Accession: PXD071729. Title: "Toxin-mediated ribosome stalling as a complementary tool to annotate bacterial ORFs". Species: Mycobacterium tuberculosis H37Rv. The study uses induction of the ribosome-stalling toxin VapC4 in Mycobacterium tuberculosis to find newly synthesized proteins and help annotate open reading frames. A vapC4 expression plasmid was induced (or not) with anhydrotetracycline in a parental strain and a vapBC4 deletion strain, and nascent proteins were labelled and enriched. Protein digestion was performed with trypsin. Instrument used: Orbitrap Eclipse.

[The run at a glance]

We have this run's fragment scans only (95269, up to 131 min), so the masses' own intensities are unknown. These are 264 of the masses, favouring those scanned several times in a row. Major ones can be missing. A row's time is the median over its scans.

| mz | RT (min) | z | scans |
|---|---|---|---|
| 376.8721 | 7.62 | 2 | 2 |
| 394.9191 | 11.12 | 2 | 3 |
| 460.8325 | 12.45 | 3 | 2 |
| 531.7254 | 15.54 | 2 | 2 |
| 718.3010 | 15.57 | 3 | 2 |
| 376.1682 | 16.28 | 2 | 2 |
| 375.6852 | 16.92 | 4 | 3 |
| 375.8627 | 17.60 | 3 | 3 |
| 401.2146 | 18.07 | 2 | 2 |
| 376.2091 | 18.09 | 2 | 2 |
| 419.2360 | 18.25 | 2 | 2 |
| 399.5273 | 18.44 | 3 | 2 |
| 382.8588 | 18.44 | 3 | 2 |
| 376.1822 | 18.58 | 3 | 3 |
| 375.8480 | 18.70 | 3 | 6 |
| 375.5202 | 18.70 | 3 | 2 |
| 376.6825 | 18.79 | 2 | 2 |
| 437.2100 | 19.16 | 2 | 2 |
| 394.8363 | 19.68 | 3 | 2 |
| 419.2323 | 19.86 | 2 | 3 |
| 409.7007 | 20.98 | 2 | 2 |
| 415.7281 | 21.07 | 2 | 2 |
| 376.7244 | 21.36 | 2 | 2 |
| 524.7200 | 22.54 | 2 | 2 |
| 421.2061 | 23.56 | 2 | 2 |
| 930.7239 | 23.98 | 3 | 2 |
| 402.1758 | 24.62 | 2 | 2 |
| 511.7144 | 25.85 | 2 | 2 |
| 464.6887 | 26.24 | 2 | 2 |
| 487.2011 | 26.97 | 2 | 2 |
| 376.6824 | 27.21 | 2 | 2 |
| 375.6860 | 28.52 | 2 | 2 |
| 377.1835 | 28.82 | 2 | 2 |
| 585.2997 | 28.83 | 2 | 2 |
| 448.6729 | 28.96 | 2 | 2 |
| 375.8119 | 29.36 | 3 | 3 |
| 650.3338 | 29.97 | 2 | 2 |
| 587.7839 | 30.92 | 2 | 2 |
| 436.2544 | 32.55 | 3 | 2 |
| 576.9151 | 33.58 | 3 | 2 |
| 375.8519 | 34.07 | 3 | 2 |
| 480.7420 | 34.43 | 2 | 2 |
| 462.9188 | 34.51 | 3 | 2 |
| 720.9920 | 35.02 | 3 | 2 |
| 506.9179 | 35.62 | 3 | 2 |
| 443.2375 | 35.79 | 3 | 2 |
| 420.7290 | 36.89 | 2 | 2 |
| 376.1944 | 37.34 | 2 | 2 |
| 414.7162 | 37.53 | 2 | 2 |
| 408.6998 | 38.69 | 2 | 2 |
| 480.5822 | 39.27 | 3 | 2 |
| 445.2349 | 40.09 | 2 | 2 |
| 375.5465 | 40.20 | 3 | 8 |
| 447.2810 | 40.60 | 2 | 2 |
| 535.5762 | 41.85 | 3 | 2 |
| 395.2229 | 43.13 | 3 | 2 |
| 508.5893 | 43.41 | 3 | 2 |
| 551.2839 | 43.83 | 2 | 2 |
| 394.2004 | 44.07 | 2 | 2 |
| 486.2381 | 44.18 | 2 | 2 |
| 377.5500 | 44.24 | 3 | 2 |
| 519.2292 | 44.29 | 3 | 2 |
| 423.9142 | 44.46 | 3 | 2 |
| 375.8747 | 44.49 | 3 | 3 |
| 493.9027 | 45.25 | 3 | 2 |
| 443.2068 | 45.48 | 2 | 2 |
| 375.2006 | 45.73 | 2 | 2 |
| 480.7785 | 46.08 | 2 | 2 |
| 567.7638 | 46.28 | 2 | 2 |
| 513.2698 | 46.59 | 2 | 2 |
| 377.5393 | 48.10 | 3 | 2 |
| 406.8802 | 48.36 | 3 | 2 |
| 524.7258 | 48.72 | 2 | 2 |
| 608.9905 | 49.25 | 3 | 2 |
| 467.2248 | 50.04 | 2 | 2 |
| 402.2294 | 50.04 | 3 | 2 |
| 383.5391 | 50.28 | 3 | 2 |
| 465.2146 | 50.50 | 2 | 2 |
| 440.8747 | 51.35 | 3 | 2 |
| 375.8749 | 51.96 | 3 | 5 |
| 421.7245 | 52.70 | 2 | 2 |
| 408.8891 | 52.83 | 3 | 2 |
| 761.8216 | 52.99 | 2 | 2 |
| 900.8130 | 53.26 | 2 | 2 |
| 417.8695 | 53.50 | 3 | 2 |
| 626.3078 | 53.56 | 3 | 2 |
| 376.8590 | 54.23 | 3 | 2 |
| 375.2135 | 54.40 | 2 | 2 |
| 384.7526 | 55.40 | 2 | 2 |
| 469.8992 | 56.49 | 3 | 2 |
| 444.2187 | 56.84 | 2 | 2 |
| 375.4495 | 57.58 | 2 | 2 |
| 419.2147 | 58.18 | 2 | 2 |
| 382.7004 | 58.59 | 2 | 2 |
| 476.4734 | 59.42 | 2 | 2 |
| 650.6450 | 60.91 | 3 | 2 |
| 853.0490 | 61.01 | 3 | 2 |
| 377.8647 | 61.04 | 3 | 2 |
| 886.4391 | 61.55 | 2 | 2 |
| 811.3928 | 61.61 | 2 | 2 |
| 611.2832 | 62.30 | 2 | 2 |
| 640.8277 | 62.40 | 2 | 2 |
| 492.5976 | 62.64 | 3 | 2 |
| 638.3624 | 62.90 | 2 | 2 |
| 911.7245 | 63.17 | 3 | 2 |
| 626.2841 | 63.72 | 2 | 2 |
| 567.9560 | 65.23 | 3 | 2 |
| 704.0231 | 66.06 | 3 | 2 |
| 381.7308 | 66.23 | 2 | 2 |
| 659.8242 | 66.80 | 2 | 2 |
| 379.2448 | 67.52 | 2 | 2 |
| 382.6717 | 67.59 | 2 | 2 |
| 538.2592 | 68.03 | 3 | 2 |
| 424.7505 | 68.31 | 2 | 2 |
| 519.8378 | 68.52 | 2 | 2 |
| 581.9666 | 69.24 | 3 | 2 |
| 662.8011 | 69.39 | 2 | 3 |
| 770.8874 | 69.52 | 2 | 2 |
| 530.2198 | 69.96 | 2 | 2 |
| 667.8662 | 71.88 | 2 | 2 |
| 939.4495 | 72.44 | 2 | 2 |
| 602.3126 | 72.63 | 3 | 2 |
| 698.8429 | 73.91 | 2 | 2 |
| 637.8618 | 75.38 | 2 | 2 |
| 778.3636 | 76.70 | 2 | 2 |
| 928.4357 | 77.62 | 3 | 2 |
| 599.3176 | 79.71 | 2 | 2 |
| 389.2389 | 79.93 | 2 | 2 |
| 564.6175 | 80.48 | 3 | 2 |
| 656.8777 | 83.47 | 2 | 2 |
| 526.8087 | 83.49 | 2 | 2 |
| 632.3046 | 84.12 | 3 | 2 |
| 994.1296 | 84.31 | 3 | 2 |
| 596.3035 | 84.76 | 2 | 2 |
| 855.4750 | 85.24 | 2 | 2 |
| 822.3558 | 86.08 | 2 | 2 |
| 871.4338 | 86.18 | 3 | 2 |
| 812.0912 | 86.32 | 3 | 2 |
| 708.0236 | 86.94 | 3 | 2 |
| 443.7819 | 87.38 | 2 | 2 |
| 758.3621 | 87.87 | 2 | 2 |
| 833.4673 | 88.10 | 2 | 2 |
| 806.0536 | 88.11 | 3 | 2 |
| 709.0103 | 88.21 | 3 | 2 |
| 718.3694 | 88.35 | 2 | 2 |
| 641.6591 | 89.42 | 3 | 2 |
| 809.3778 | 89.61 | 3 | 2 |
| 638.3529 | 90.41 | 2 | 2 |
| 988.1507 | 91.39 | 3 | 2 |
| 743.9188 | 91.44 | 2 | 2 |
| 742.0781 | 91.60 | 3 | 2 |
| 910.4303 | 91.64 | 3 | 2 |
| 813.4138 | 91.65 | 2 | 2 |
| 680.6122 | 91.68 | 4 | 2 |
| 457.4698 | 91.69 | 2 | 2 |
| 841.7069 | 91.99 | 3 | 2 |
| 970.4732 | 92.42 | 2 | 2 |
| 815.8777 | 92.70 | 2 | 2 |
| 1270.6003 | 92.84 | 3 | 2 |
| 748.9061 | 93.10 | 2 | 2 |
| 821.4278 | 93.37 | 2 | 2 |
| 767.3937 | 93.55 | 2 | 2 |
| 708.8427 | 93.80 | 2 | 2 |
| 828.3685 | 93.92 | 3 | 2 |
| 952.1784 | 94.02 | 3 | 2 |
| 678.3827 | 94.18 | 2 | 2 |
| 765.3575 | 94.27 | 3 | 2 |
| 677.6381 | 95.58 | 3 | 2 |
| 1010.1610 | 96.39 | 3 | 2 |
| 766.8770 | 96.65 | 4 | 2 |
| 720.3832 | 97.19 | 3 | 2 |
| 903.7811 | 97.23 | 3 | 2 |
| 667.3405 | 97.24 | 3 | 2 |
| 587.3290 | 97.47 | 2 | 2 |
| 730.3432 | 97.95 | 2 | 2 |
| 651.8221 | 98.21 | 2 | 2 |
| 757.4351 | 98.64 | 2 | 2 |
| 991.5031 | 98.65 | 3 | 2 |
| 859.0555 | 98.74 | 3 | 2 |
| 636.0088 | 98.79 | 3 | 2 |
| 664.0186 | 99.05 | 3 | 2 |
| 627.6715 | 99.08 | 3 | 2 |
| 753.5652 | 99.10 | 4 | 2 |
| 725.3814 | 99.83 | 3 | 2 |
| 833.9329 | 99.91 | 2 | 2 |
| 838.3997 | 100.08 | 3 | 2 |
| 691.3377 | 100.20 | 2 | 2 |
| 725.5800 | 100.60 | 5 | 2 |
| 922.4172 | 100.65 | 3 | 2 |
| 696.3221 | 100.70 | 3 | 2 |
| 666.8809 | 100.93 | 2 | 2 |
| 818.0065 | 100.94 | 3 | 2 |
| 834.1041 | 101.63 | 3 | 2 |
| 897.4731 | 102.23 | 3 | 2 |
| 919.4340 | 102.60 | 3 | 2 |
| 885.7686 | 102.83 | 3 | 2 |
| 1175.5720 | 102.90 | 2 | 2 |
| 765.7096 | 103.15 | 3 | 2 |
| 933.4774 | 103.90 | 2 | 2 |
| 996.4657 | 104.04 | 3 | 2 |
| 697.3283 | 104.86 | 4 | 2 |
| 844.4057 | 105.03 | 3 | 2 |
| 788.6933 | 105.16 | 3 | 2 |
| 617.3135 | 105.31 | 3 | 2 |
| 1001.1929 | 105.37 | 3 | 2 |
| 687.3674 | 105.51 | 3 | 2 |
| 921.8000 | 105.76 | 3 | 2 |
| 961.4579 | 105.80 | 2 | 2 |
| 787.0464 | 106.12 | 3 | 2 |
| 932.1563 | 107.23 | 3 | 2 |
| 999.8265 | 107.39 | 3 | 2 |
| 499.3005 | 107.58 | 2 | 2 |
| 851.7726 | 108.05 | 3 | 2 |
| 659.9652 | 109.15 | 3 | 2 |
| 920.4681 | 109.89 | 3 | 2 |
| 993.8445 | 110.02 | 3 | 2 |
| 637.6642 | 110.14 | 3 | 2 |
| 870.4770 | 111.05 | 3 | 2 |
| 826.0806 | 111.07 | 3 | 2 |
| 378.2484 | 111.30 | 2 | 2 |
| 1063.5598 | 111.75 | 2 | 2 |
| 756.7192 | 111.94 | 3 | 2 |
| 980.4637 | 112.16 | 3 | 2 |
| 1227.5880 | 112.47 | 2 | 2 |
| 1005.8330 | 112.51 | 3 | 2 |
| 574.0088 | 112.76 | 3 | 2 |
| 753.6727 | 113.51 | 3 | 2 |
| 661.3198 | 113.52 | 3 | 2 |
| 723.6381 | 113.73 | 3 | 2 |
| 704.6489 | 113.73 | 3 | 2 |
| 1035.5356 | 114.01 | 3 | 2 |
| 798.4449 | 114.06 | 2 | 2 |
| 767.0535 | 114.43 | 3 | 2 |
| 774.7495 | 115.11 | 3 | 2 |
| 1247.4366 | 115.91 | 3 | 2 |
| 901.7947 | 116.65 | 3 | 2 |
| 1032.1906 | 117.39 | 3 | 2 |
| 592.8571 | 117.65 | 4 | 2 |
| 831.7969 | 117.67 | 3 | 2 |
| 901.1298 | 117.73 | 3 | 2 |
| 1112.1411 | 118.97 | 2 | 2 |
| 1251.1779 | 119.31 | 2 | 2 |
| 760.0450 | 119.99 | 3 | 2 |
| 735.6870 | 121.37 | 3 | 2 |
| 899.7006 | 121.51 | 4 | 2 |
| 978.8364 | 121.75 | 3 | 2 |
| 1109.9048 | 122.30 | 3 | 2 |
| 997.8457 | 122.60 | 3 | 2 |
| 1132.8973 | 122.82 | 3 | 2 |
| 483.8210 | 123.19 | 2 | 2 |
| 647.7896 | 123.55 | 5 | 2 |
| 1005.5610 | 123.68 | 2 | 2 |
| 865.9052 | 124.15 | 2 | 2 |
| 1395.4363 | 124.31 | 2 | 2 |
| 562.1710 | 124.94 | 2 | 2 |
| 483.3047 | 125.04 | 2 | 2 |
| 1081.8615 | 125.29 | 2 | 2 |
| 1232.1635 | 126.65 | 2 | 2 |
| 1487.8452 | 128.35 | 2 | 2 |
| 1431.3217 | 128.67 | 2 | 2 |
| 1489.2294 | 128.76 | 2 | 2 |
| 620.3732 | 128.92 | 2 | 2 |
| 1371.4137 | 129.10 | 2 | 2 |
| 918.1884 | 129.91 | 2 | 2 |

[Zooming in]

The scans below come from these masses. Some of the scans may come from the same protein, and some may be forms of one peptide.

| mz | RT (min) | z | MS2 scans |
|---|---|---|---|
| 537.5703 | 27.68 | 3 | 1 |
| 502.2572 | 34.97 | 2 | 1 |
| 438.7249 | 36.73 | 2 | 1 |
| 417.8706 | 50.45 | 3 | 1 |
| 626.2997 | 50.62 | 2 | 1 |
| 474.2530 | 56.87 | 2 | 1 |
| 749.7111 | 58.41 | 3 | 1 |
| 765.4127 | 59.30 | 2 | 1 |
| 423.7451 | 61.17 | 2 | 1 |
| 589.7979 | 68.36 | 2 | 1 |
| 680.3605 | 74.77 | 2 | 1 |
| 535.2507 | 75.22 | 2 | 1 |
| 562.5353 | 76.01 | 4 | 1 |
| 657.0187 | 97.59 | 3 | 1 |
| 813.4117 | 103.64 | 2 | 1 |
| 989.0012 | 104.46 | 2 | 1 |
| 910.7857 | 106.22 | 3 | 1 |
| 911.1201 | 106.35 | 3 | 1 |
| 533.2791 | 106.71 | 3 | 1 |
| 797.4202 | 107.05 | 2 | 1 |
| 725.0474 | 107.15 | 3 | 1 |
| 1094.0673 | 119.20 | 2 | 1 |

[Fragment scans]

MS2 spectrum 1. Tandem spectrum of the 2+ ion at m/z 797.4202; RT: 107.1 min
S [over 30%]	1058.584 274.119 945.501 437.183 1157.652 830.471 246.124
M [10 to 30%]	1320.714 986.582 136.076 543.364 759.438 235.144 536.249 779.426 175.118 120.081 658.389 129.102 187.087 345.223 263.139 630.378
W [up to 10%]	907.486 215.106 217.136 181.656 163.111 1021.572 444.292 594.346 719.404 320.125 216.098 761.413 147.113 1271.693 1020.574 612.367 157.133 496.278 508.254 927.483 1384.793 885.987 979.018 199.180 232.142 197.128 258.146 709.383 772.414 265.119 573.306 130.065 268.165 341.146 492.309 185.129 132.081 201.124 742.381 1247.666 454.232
Likeliest peptide: SWYVIDATDVVLGR
Estimated confidence: very strong
Competing matches: n/a
From: Large ribosomal subunit protein uL13 (rplM, P9WHE1)
Peak labels:
- imm Y, 136.08
- y1, 175.12
- y2, 232.14
- internal YV-CO, 235.14
- a2, 246.12
- internal YV, 263.14
- b2, 274.12
- y3, 345.22
- b3, 437.18
- y4, 444.29
- a4, 508.25
- b4, 536.25
- y5, 543.36
- y6, 658.39
- y7, 759.44
- y8, 830.47
- y9-H2O, 927.48
- y9, 945.50
- y10, 1058.58
- y11, 1157.65
- y12, 1320.71

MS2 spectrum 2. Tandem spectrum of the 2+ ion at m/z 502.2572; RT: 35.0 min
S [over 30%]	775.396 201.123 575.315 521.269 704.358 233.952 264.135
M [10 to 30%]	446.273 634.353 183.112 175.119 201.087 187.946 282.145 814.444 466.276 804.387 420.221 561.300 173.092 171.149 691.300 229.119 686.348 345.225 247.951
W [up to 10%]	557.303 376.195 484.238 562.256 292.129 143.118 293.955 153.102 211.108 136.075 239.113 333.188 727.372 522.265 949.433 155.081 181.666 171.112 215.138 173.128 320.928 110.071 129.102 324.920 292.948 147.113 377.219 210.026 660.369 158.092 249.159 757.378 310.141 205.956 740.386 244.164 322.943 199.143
Likeliest peptide: EVAEETGIR
Estimated confidence: very strong
Competing matches: n/a
From: Putative mutator protein MutT4 (mutT4, P9WIX7)
Peak labels:
- internal VA-CO, 143.12
- y1-NH3, 158.09
- internal VA, 171.11
- internal AE-CO, 173.09
- y1, 175.12
- internal AE, 201.09
- a2, 201.12
- b2-H2O, 211.11
- b2, 229.12
- b3-H2O, 282.15
- y3, 345.23
- y4, 446.27
- y5-H2O, 557.30
- y5, 575.32
- y6-H2O, 686.35
- y6, 704.36
- y7-H2O, 757.38
- y7, 775.40
Likely interfering peptide: VVIEADGGSR (2+, m/z 501.77): b2 199.14, y4 376.20, y6 562.26, y7 691.30, y8 804.39

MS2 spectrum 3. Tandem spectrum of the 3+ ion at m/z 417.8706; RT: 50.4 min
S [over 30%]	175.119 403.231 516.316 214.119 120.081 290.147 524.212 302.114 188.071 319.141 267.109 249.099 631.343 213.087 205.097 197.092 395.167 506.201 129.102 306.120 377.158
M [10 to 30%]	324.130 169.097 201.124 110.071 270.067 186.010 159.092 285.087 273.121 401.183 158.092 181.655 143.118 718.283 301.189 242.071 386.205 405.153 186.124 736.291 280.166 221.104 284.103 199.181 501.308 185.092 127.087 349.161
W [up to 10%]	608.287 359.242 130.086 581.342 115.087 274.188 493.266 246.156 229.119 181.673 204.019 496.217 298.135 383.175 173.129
Likeliest peptide: EHGAEPDLLDR
Estimated confidence: very strong
Competing matches: n/a
From: Adenylosuccinate lyase (purB, I6XWA1)
Peak labels:
- imm H, 110.07
- y1-NH3, 158.09
- y1, 175.12
- internal PD-CO, 185.09
- internal DL-CO, 201.12
- internal PD, 213.09
- internal DL, 229.12
- b2-H2O, 249.10
- b2, 267.11
- y2-NH3, 273.12
- y2, 290.15
- b3-H2O, 306.12
- b3, 324.13
- b4-H2O, 377.16
- y3-NH3, 386.21
- b4, 395.17
- y3, 403.23
- a5, 496.22
- b5-H2O, 506.20
- y4, 516.32
- b5, 524.21
- y5, 631.34
- b7-H2O, 718.28
- b7, 736.29

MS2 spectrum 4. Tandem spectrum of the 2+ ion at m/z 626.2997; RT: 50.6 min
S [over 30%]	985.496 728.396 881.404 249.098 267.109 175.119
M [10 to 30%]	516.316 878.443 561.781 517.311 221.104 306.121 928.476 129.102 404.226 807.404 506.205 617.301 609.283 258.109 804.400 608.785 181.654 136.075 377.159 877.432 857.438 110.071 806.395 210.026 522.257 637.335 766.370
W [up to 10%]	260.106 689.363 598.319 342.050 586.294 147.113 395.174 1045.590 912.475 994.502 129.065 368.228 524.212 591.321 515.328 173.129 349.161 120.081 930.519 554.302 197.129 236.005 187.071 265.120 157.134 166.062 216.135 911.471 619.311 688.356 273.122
The same neutral mass as scan 3, in a different charge state and at about the same time. Recurring here: scan 3's b2, b5, y1 and y4.
Likeliest peptide: EHGAEPDLLDR
Estimated confidence: very strong
Competing matches: n/a
From: Adenylosuccinate lyase (purB, I6XWA1)
Peak labels:
- imm H, 110.07
- internal GA, 129.07
- y1, 175.12
- b2-H2O, 249.10
- internal GAE, 258.11
- b2, 267.11
- y2-NH3, 273.12
- b3-H2O, 306.12
- b4-H2O, 377.16
- b5-H2O, 506.21
- y4, 516.32
- b5, 524.21
- y10^2+, 561.78
- prec-H2O^2+, 617.30
- y6, 728.40
- y7, 857.44
- y8, 928.48
- y9, 985.50

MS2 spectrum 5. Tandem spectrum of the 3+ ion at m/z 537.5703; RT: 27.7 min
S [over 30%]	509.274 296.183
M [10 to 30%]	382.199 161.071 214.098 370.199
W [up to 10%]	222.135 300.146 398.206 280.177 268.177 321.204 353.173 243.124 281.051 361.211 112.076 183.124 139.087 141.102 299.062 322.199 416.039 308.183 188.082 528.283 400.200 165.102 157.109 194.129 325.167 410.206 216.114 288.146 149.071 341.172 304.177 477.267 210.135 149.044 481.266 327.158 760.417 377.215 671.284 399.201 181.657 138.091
Likeliest peptide: HADDSAPGQHNGPGPGP
Estimated confidence: weak
Competing matches: n/a
From: Putative mutator protein MutT4 (mutT4, P9WIX7), if the peptide is right
Peak labels:
- b14^2+, 671.28

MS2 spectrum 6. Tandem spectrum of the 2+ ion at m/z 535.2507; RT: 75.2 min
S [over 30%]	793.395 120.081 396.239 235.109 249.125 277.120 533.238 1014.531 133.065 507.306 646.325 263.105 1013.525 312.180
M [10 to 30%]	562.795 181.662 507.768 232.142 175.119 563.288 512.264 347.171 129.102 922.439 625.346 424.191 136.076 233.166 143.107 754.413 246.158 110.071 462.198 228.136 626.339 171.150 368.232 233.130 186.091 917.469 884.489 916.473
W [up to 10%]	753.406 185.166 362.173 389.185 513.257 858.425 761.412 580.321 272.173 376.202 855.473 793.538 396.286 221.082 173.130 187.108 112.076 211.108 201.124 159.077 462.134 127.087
Likeliest peptide: FEFLADDGR
Estimated confidence: very strong
Competing matches: n/a
From: PPE family protein PPE37 (PPE37, Q79FH3)
Peak labels:
- imm F, 120.08
- y1, 175.12
- y2, 232.14
- a2, 249.13
- b2, 277.12
- y3, 347.17
- b3, 424.19
- y4, 462.20
- y5, 533.24
- y6, 646.33
- y7, 793.40
- y8, 922.44

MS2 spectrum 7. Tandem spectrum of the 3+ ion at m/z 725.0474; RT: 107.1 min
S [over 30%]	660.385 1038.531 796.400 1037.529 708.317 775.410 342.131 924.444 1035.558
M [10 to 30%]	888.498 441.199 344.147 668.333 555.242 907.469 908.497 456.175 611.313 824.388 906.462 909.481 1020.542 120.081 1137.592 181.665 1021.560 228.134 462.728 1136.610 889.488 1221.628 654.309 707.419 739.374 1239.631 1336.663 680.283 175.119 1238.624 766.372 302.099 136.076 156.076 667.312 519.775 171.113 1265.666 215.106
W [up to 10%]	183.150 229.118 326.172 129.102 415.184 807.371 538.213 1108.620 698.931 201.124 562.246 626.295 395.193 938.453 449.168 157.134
Likeliest peptide: SLDHDVVSALVQLGAGPSSLAH
Estimated confidence: very strong
Competing matches: n/a
From: Adenylosuccinate lyase (purB, I6XWA1)
Peak labels:
- y1, 156.08
- b2, 201.12
- b9^2+, 462.73
- y6, 611.31
- b6, 667.31
- y7, 668.33
- y8, 739.37
- b7, 766.37
- y9, 796.40
- y10, 909.48
- b9, 924.44
- b10, 1037.53
- b10 isotope, 1038.53
- b11, 1136.61

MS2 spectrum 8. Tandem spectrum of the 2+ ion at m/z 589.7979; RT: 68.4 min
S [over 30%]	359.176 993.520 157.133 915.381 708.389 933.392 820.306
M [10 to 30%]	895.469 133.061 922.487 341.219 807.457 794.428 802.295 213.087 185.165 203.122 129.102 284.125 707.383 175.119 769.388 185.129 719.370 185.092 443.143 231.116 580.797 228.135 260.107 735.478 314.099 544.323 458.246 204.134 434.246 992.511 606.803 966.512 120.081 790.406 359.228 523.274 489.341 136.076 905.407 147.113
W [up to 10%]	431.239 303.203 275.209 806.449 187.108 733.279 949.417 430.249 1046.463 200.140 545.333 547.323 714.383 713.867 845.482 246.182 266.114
Likeliest peptide: DPATGGFVMVGK
Estimated confidence: very strong
Competing matches: n/a
From: DNA ligase B (ligB, P9WNV5)
Peak labels:
- imm F, 120.08
- y1-H2O, 129.10
- y1, 147.11
- a2, 185.09
- y2-NH3, 187.11
- y2, 204.13
- b2, 213.09
- b3-H2O, 266.11
- b3, 284.13
- y3, 303.20
- y4, 434.25
- y11-H2O^2+, 523.27
- prec-H2O^2+, 580.80
- y8, 794.43
- y9, 895.47
- y10, 966.51
Likely interfering peptide: AIADVYLANAR (2+, m/z 588.82): y1 175.12, b2 185.13, y4 431.24, y5 544.32, y6 707.38, y7 806.45

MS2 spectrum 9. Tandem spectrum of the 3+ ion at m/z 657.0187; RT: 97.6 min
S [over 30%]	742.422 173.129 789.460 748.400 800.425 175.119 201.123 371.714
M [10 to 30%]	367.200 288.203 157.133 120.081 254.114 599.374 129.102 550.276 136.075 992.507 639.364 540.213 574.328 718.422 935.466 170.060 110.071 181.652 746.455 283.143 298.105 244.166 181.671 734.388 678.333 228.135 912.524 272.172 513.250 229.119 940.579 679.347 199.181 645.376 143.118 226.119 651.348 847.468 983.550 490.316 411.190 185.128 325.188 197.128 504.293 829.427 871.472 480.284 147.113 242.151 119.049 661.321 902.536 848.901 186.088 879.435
Likeliest peptide: GGIMADAVAQAAGLPAATVQR as its M+1 isotope
Estimated confidence: strong
Competing matches: n/a
From: DNA ligase B (ligB, P9WNV5)
Peak labels:
- y1, 175.12
- b3, 228.14
- y7^2+, 371.71
- y5, 574.33
- y6, 645.38
- y7, 742.42
- y9, 912.52

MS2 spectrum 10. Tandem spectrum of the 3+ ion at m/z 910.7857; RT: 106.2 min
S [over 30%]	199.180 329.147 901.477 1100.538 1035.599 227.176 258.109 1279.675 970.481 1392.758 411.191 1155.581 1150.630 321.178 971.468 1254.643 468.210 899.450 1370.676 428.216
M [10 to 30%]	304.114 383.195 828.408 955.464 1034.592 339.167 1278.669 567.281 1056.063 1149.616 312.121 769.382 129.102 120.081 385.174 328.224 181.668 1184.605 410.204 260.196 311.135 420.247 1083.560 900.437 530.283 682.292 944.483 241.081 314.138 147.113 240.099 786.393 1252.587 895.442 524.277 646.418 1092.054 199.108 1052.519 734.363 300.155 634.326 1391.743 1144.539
Likeliest peptide: LITSDPTDAANFLDATLAAGHEGVMAK as its M+1 isotope
Estimated confidence: moderate
Competing matches: LITSDPTDAAN[+0.9840]FLDATLAAGHEGVMAK (very weak)
A deamidated peptide is hard to tell from a heavier isotope of the unmodified one.
From: DNA ligase B (ligB, P9WNV5)
Peak labels, taking the likeliest candidate:
- imm F, 120.08
- y1-H2O, 129.10
- y1, 147.11
- a2, 199.18
- b2, 227.18
- internal DAA, 258.11
- internal LDA, 300.16
- internal TSD, 304.11
- internal DPT, 314.14
- b3, 328.22
- internal PTDA, 385.17
- b5, 530.28
- y6, 634.33
- y8, 828.41
- y9, 899.45
- y10, 970.48
- y11, 1083.56
- y22^2+, 1100.54
- y12, 1184.61
- y14, 1370.68

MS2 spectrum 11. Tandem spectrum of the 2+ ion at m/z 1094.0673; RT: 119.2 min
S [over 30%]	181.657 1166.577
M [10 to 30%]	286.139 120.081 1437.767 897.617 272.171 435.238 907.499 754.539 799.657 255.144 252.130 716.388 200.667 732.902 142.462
Likeliest peptide: VADFLGFATVFNSVGQVYPR
Estimated confidence: strong
Competing matches: n/a
From: Adenylosuccinate lyase (purB, I6XWA1)
Peak labels:
- imm F, 120.08
- y2-NH3, 255.14
- y2, 272.17
- b3, 286.14
- y3, 435.24
- y10, 1166.58
- y13, 1437.77

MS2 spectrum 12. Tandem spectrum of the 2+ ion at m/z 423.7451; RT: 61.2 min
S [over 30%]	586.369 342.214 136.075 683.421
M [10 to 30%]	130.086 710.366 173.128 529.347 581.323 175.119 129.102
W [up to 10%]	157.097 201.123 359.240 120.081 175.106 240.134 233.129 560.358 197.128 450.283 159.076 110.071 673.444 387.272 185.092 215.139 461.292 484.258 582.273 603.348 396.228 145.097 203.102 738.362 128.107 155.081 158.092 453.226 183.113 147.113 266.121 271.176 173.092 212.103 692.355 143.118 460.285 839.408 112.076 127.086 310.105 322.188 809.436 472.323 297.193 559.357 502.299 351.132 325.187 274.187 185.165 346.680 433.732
Likeliest peptide: YPGGLALR
Estimated confidence: very strong
Competing matches: n/a
From: DNA ligase B (ligB, P9WNV5)
Peak labels:
- internal PG-CO, 127.09
- imm Y, 136.08
- internal PG, 155.08
- y1-NH3, 158.09
- y1, 175.12
- internal PGG, 212.10
- a2, 233.13
- y2-NH3, 271.18
- internal PGGL, 325.19
- y7^2+, 342.21
- y3, 359.24
- internal PGGLA, 396.23
- y4, 472.32
- y5, 529.35
- y6, 586.37
- y7, 683.42

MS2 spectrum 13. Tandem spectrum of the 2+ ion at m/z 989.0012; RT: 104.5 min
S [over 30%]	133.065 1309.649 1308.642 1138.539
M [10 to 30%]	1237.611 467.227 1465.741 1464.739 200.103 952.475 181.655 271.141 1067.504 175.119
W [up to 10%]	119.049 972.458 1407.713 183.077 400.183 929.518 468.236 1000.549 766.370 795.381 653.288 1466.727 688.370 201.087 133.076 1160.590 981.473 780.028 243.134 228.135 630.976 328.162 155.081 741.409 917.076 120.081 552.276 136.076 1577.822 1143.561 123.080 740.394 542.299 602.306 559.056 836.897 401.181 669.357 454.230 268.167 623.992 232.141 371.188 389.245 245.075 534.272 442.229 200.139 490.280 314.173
Likeliest peptide: AQAELGVAVADSVLADYER
Estimated confidence: very strong
Competing matches: n/a
From: Adenylosuccinate lyase (purB, I6XWA1)
Peak labels:
- imm Y, 136.08
- y1, 175.12
- b2-NH3, 183.08
- b2, 200.10
- internal AE, 201.09
- internal GVA, 228.14
- internal EL, 243.13
- b3, 271.14
- internal AEL, 314.17
- b4, 400.18
- internal QAEL, 442.23
- y3, 467.23
- b6-H2O, 552.28
- y5, 653.29
- b7, 669.36
- b8, 740.39
- y6, 766.37
- y8, 952.48
- y9, 1067.50
- y10, 1138.54
- y11, 1237.61
- y12, 1308.64
- y12 isotope, 1309.65
- y13, 1407.71
- y14, 1464.74
- y14 isotope, 1465.74
- y15, 1577.82

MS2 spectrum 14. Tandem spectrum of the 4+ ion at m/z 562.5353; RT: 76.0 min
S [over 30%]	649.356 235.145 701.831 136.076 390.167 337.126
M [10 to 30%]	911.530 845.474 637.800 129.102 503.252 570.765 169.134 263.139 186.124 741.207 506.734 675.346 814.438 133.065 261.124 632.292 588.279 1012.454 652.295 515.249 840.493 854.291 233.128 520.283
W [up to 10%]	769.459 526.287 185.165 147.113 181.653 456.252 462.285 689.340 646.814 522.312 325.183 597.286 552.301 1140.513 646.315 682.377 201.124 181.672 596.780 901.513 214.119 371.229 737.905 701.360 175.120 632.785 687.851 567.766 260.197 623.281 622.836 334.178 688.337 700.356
Likeliest peptide: VYAGPEHPHSAQQPVPYELK
Estimated confidence: strong
Competing matches: n/a
From: Large ribosomal subunit protein uL13 (rplM, P9WHE1)
Peak labels:
- y1-H2O, 129.10
- imm Y, 136.08
- y1, 147.11
- a2, 235.15
- y2, 260.20
- b2, 263.14
- y5^2+, 325.18
- b3, 334.18
- y3-H2O, 371.23
- internal PYE, 390.17
- internal PYEL, 503.25
- y4, 552.30
- b12^2+, 637.80
- y5, 649.36
- b13^2+, 701.83
- y7, 845.47

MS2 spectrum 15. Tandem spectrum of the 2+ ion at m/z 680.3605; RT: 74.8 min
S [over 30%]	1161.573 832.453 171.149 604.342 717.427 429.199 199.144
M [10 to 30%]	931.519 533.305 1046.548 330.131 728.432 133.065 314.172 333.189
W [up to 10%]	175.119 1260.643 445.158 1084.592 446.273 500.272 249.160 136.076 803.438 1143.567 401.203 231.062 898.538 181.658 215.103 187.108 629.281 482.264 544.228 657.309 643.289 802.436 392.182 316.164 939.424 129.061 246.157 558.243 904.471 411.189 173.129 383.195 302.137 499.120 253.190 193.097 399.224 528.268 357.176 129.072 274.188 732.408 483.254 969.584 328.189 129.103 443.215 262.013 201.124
Likeliest peptide: VVDDVDLASISAR
Estimated confidence: very strong
Competing matches: n/a
From: Adenylosuccinate lyase (purB, I6XWA1)
Peak labels:
- a2, 171.15
- internal SI-CO, 173.13
- y1, 175.12
- internal VD-CO, 187.11
- b2, 199.14
- internal SI, 201.12
- internal VD, 215.10
- internal DD, 231.06
- y2, 246.16
- b3, 314.17
- y3-NH3, 316.16
- internal VDL, 328.19
- internal VDD, 330.13
- y3, 333.19
- internal VDLA, 399.22
- a4, 401.20
- b4-H2O, 411.19
- b4, 429.20
- internal DVDL, 443.22
- internal DDVD, 445.16
- y4, 446.27
- a5, 500.27
- b5, 528.27
- y5, 533.31
- y6, 604.34
- b6, 643.29
- y7, 717.43
- y8, 832.45
- y9, 931.52
- y10, 1046.55
- y11-H2O, 1143.57
- y11, 1161.57
- y12, 1260.64

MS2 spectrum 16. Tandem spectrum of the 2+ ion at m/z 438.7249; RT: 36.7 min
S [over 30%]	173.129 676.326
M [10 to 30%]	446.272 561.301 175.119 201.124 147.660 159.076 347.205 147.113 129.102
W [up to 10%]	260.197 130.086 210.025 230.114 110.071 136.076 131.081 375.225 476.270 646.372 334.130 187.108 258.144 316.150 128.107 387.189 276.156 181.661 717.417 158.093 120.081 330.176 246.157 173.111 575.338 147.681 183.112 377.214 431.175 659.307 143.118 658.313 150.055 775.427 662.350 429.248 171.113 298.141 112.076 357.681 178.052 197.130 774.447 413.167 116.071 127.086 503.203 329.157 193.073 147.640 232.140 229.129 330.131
Likeliest peptide: SLDDVTAR
Estimated confidence: very strong
Competing matches: n/a
From: DNA ligase B (ligB, P9WNV5)
Peak labels:
- y1-NH3, 158.09
- a2, 173.13
- y1, 175.12
- b2-H2O, 183.11
- b2, 201.12
- y2-NH3, 229.13
- y2, 246.16
- b3-H2O, 298.14
- b3, 316.15
- internal DDV, 330.13
- y3-NH3, 330.18
- y3, 347.21
- internal DVTA, 387.19
- b4-H2O, 413.17
- y4-NH3, 429.25
- b4, 431.18
- y4, 446.27
- y5, 561.30
- y6-H2O, 658.31
- y6-NH3, 659.31
- y6, 676.33
Likely interfering peptide: TGAAVTDIK (2+, m/z 438.25): y1 147.11, b2 159.08, b3 230.11, y2 260.20, y3 375.23, y4 476.27, y5 575.34, y7 717.42

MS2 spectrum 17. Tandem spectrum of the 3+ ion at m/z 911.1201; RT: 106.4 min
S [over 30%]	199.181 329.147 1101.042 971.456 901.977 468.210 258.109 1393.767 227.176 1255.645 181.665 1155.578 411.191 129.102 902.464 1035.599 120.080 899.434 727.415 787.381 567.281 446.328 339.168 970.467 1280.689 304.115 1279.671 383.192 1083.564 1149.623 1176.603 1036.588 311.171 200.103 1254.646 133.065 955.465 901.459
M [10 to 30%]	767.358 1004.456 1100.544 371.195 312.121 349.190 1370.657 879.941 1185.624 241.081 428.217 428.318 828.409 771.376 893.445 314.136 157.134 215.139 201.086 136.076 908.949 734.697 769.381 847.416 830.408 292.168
Likeliest peptide: LITSDPTDAANFLDATLAAGHEGVMAK as its M+2 isotope
Estimated confidence: weak
Competing matches: LITSDPTDAAN[+0.9840]FLDATLAAGHEGVMAK as its M+1 isotope (weak)
A deamidated peptide is hard to tell from a heavier isotope of the unmodified one.
From: DNA ligase B (ligB, P9WNV5)
Peak labels, taking the likeliest candidate:
- imm F, 120.08
- y1-H2O, 129.10
- a2, 199.18
- internal AAG, 200.10
- b2, 227.18
- internal DAA, 258.11
- internal TSD, 304.12
- internal DPT, 314.14
- y3, 349.19
- y7, 771.38
- y8, 828.41
- y9, 899.43
- y10, 970.47
- y11, 1083.56
- y22^2+, 1100.54
- y22^2+ isotope, 1101.04
- y13, 1255.65
- y14, 1370.66

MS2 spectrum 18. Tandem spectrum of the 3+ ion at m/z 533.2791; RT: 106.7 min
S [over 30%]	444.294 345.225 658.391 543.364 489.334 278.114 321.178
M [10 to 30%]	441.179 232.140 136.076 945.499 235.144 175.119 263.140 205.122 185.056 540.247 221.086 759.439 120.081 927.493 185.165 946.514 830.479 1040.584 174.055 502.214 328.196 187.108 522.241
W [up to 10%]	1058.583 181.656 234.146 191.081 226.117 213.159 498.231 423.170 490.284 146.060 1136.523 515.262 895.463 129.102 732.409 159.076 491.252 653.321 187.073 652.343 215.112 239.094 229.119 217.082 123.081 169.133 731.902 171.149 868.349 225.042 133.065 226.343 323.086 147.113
Relative to scan 1, this peptide measures about 3.99 Da heavier. Shared peaks include scan 1's y3, y4, y5, y6, y7, y8, y9 and y10. Moved by the same mass: scan 1's b2 to 278.11, b3 to 441.18, b4 to 540.25.
Likeliest peptide: SW[+3.9949]YVIDATDVVLGR
Estimated confidence: strong
Competing matches: n/a
From: Large ribosomal subunit protein uL13 (rplM, P9WHE1)
Peak labels:
- imm Y, 136.08
- internal DA-CO, 159.08
- y1, 175.12
- internal VI-CO, 185.17
- internal DA, 187.07
- internal VI, 213.16
- y2-NH3, 215.11
- internal TD, 217.08
- internal ID, 229.12
- y2, 232.14
- internal YV-CO, 235.14
- internal YV, 263.14
- b2, 278.11
- y3-NH3, 328.20
- y3, 345.23
- b3-H2O, 423.17
- b3, 441.18
- y4, 444.29
- internal YVID, 491.25
- b4-H2O, 522.24
- b4, 540.25
- y5, 543.36
- y12-NH3^2+, 652.34
- y6, 658.39
- y7, 759.44
- y8, 830.48
- y9-H2O, 927.49
- y9, 945.50
- y10-H2O, 1040.58
- y10, 1058.58
- b10-H2O, 1136.52

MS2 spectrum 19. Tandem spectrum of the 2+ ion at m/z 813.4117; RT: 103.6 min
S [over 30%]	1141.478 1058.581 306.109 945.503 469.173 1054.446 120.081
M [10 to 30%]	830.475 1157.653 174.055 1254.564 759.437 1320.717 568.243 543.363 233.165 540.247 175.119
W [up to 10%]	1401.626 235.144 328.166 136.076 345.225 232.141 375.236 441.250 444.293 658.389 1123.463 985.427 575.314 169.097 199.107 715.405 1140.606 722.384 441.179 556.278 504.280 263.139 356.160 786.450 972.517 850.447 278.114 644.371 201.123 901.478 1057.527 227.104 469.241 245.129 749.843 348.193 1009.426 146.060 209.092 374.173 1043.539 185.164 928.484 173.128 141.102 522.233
Relative to scan 1, the neutral mass is about 31.98 Da heavier. The peaks in common include that scan's y5, y6, y7, y8, y9, y10, y11 and y12. Shifted by that mass: that scan's b2 to 306.11, b3 to 469.17, b4 to 568.24.
Likeliest peptide: SW[+31.9898]YVIDATDVVLGR
Estimated confidence: strong
Competing matches: n/a
From: Large ribosomal subunit protein uL13 (rplM, P9WHE1)
Peak labels:
- imm Y, 136.08
- y1, 175.12
- y2, 232.14
- internal YV-CO, 235.14
- internal YV, 263.14
- a2, 278.11
- b2, 306.11
- y3, 345.23
- a3, 441.18
- y4, 444.29
- b3, 469.17
- a4, 540.25
- y5, 543.36
- b4, 568.24
- y6, 658.39
- y7, 759.44
- y8, 830.48
- y9, 945.50
- y10, 1058.58
- y11, 1157.65
- y12, 1320.72

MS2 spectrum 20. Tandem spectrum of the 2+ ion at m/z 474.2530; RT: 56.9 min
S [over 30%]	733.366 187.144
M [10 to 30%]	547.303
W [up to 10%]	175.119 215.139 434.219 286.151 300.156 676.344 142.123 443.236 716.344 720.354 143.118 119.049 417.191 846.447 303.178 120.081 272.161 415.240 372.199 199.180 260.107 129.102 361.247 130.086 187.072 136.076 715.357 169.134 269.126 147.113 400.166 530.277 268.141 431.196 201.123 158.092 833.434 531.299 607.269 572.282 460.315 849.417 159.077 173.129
Likeliest peptide: TIGELMQR
Estimated confidence: very strong
Competing matches: n/a
From: Large ribosomal subunit protein uL13 (rplM, P9WHE1)
Peak labels:
- y1-NH3, 158.09
- internal GE-CO, 159.08
- y1, 175.12
- internal GE, 187.07
- a2, 187.14
- b2, 215.14
- internal MQ, 260.11
- b3, 272.16
- y2-NH3, 286.15
- internal IGE, 300.16
- y2, 303.18
- y3-NH3, 417.19
- internal GELM, 431.20
- y3, 434.22
- y4-NH3, 530.28
- y4, 547.30
- y5, 676.34
- y6-H2O, 715.36
- y6-NH3, 716.34
- y6, 733.37
- y7, 846.45
Likely interfering peptide: RTNAENEFVTIK (3+, m/z 474.58): y1 147.11, y3 361.25, b3 372.20, b4 443.24, y4 460.32, b5 572.28

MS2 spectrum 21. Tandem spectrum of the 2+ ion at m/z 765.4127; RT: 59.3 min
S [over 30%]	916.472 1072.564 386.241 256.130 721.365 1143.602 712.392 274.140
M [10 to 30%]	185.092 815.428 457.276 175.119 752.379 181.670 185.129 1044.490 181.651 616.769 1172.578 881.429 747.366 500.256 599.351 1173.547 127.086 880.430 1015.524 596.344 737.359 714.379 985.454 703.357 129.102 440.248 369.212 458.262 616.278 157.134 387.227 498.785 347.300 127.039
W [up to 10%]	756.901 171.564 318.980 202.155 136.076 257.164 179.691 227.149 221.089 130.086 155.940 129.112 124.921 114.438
Likeliest peptide: TTALAGVTTDAAAPAAK
Estimated confidence: very strong
Competing matches: n/a
From: PPE family protein PPE37 (PPE37, Q79FH3)
Peak labels:
- y1-H2O, 129.10
- y1-NH3, 130.09
- internal AL-CO, 157.13
- b2-H2O, 185.09
- internal AL, 185.13
- b3-H2O, 256.13
- b3, 274.14
- b4-H2O, 369.21
- y4, 386.24
- b4, 387.23
- b5-H2O, 440.25
- y5, 457.28
- b5, 458.26
- b7-H2O, 596.34
- y7, 599.35
- y8, 714.38
- prec-NH3^2+, 756.90
- y9, 815.43
- y10, 916.47
- y12, 1072.56
- y13, 1143.60

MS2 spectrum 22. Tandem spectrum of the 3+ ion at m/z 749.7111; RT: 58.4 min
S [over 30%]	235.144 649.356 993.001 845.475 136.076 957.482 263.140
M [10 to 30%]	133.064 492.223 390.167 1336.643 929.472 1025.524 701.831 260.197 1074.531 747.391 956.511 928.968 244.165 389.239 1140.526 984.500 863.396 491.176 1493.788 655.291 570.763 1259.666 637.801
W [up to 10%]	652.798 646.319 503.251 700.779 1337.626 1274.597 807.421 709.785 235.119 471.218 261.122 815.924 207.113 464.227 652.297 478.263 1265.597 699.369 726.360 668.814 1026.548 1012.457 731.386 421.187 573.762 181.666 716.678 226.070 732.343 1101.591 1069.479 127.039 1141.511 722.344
The same neutral mass as scan 14, in a different charge state, but 18 min earlier. Recurring here: that scan's b2, b12^2+, b13^2+, y2, y5 and y7.
Likeliest peptide: VYAGPEHPHSAQQPVPYELK
Estimated confidence: very strong
Competing matches: n/a
From: Large ribosomal subunit protein uL13 (rplM, P9WHE1)
Peak labels:
- imm Y, 136.08
- internal HP, 235.12
- a2, 235.14
- y2, 260.20
- internal PY, 261.12
- b2, 263.14
- y3, 389.24
- internal PYE, 390.17
- internal GPEH, 421.19
- y8-H2O^2+, 478.26
- internal PYEL, 503.25
- b12^2+, 637.80
- y5, 649.36
- internal PVPYEL, 699.37
- b13^2+, 701.83
- y13^2+, 747.39
- y14^2+, 815.92
- y7, 845.48
- y16^2+, 928.97
- y16^2+ isotope, 929.47
- y8-NH3, 956.51
- y17^2+, 957.48
- y18^2+, 993.00
- y19^2+, 1074.53
- y9, 1101.59
- y11, 1259.67
- b12, 1274.60
- y13, 1493.79

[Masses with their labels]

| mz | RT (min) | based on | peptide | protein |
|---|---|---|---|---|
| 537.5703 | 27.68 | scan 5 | HADDSAPGQHNGPGPGP (uncertain) | mutT4, if the peptide is right |
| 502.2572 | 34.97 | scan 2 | EVAEETGIR | mutT4 |
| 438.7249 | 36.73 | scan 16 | SLDDVTAR | ligB |
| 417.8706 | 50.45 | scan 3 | EHGAEPDLLDR | purB |
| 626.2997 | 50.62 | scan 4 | EHGAEPDLLDR | purB |
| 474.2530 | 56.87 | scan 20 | TIGELMQR | rplM |
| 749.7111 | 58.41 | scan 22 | VYAGPEHPHSAQQPVPYELK | rplM |
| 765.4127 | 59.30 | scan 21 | TTALAGVTTDAAAPAAK | PPE37 |
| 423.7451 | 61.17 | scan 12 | YPGGLALR | ligB |
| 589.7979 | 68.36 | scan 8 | DPATGGFVMVGK | ligB |
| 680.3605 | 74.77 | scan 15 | VVDDVDLASISAR | purB |
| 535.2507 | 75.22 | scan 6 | FEFLADDGR | PPE37 |
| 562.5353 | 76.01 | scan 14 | VYAGPEHPHSAQQPVPYELK | rplM |
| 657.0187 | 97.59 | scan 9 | GGIMADAVAQAAGLPAATVQR as its M+1 isotope | ligB |
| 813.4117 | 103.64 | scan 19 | SW[+31.9898]YVIDATDVVLGR | rplM |
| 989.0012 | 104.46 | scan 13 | AQAELGVAVADSVLADYER | purB |
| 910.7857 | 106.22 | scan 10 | LITSDPTDAANFLDATLAAGHEGVMAK as its M+1 isotope (uncertain) | ligB |
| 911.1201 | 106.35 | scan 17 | LITSDPTDAANFLDATLAAGHEGVMAK as its M+2 isotope (uncertain) | ligB |
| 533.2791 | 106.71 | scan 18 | SW[+3.9949]YVIDATDVVLGR | rplM |
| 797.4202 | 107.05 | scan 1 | SWYVIDATDVVLGR | rplM |
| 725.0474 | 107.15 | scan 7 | SLDHDVVSALVQLGAGPSSLAH | purB |
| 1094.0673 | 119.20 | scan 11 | VADFLGFATVFNSVGQVYPR | purB |

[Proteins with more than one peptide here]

- Scans 1, 14, 18, 19, 20 and 22: 3 peptides of Large ribosomal subunit protein uL13 (rplM, P9WHE1). These scans cover residues 14-27, 88-95 and 124-143 of its 147 residues.
- Scans 3, 4, 7, 11, 13 and 15: 5 peptides of Adenylosuccinate lyase (purB, I6XWA1). These scans cover residues 39-70, 214-255 and 404-414 of its 472 residues.
- Scans 6 and 21: 2 peptides of PPE family protein PPE37 (PPE37, Q79FH3). These scans cover residues 361-377 and 402-410 of its 473 residues.
- Scans 8, 9, 10, 12, 16 and 17: 5 peptides of DNA ligase B (ligB, P9WNV5). These scans cover residues 132-152, 232-239, 335-361, 412-423 and 474-481 of its 507 residues.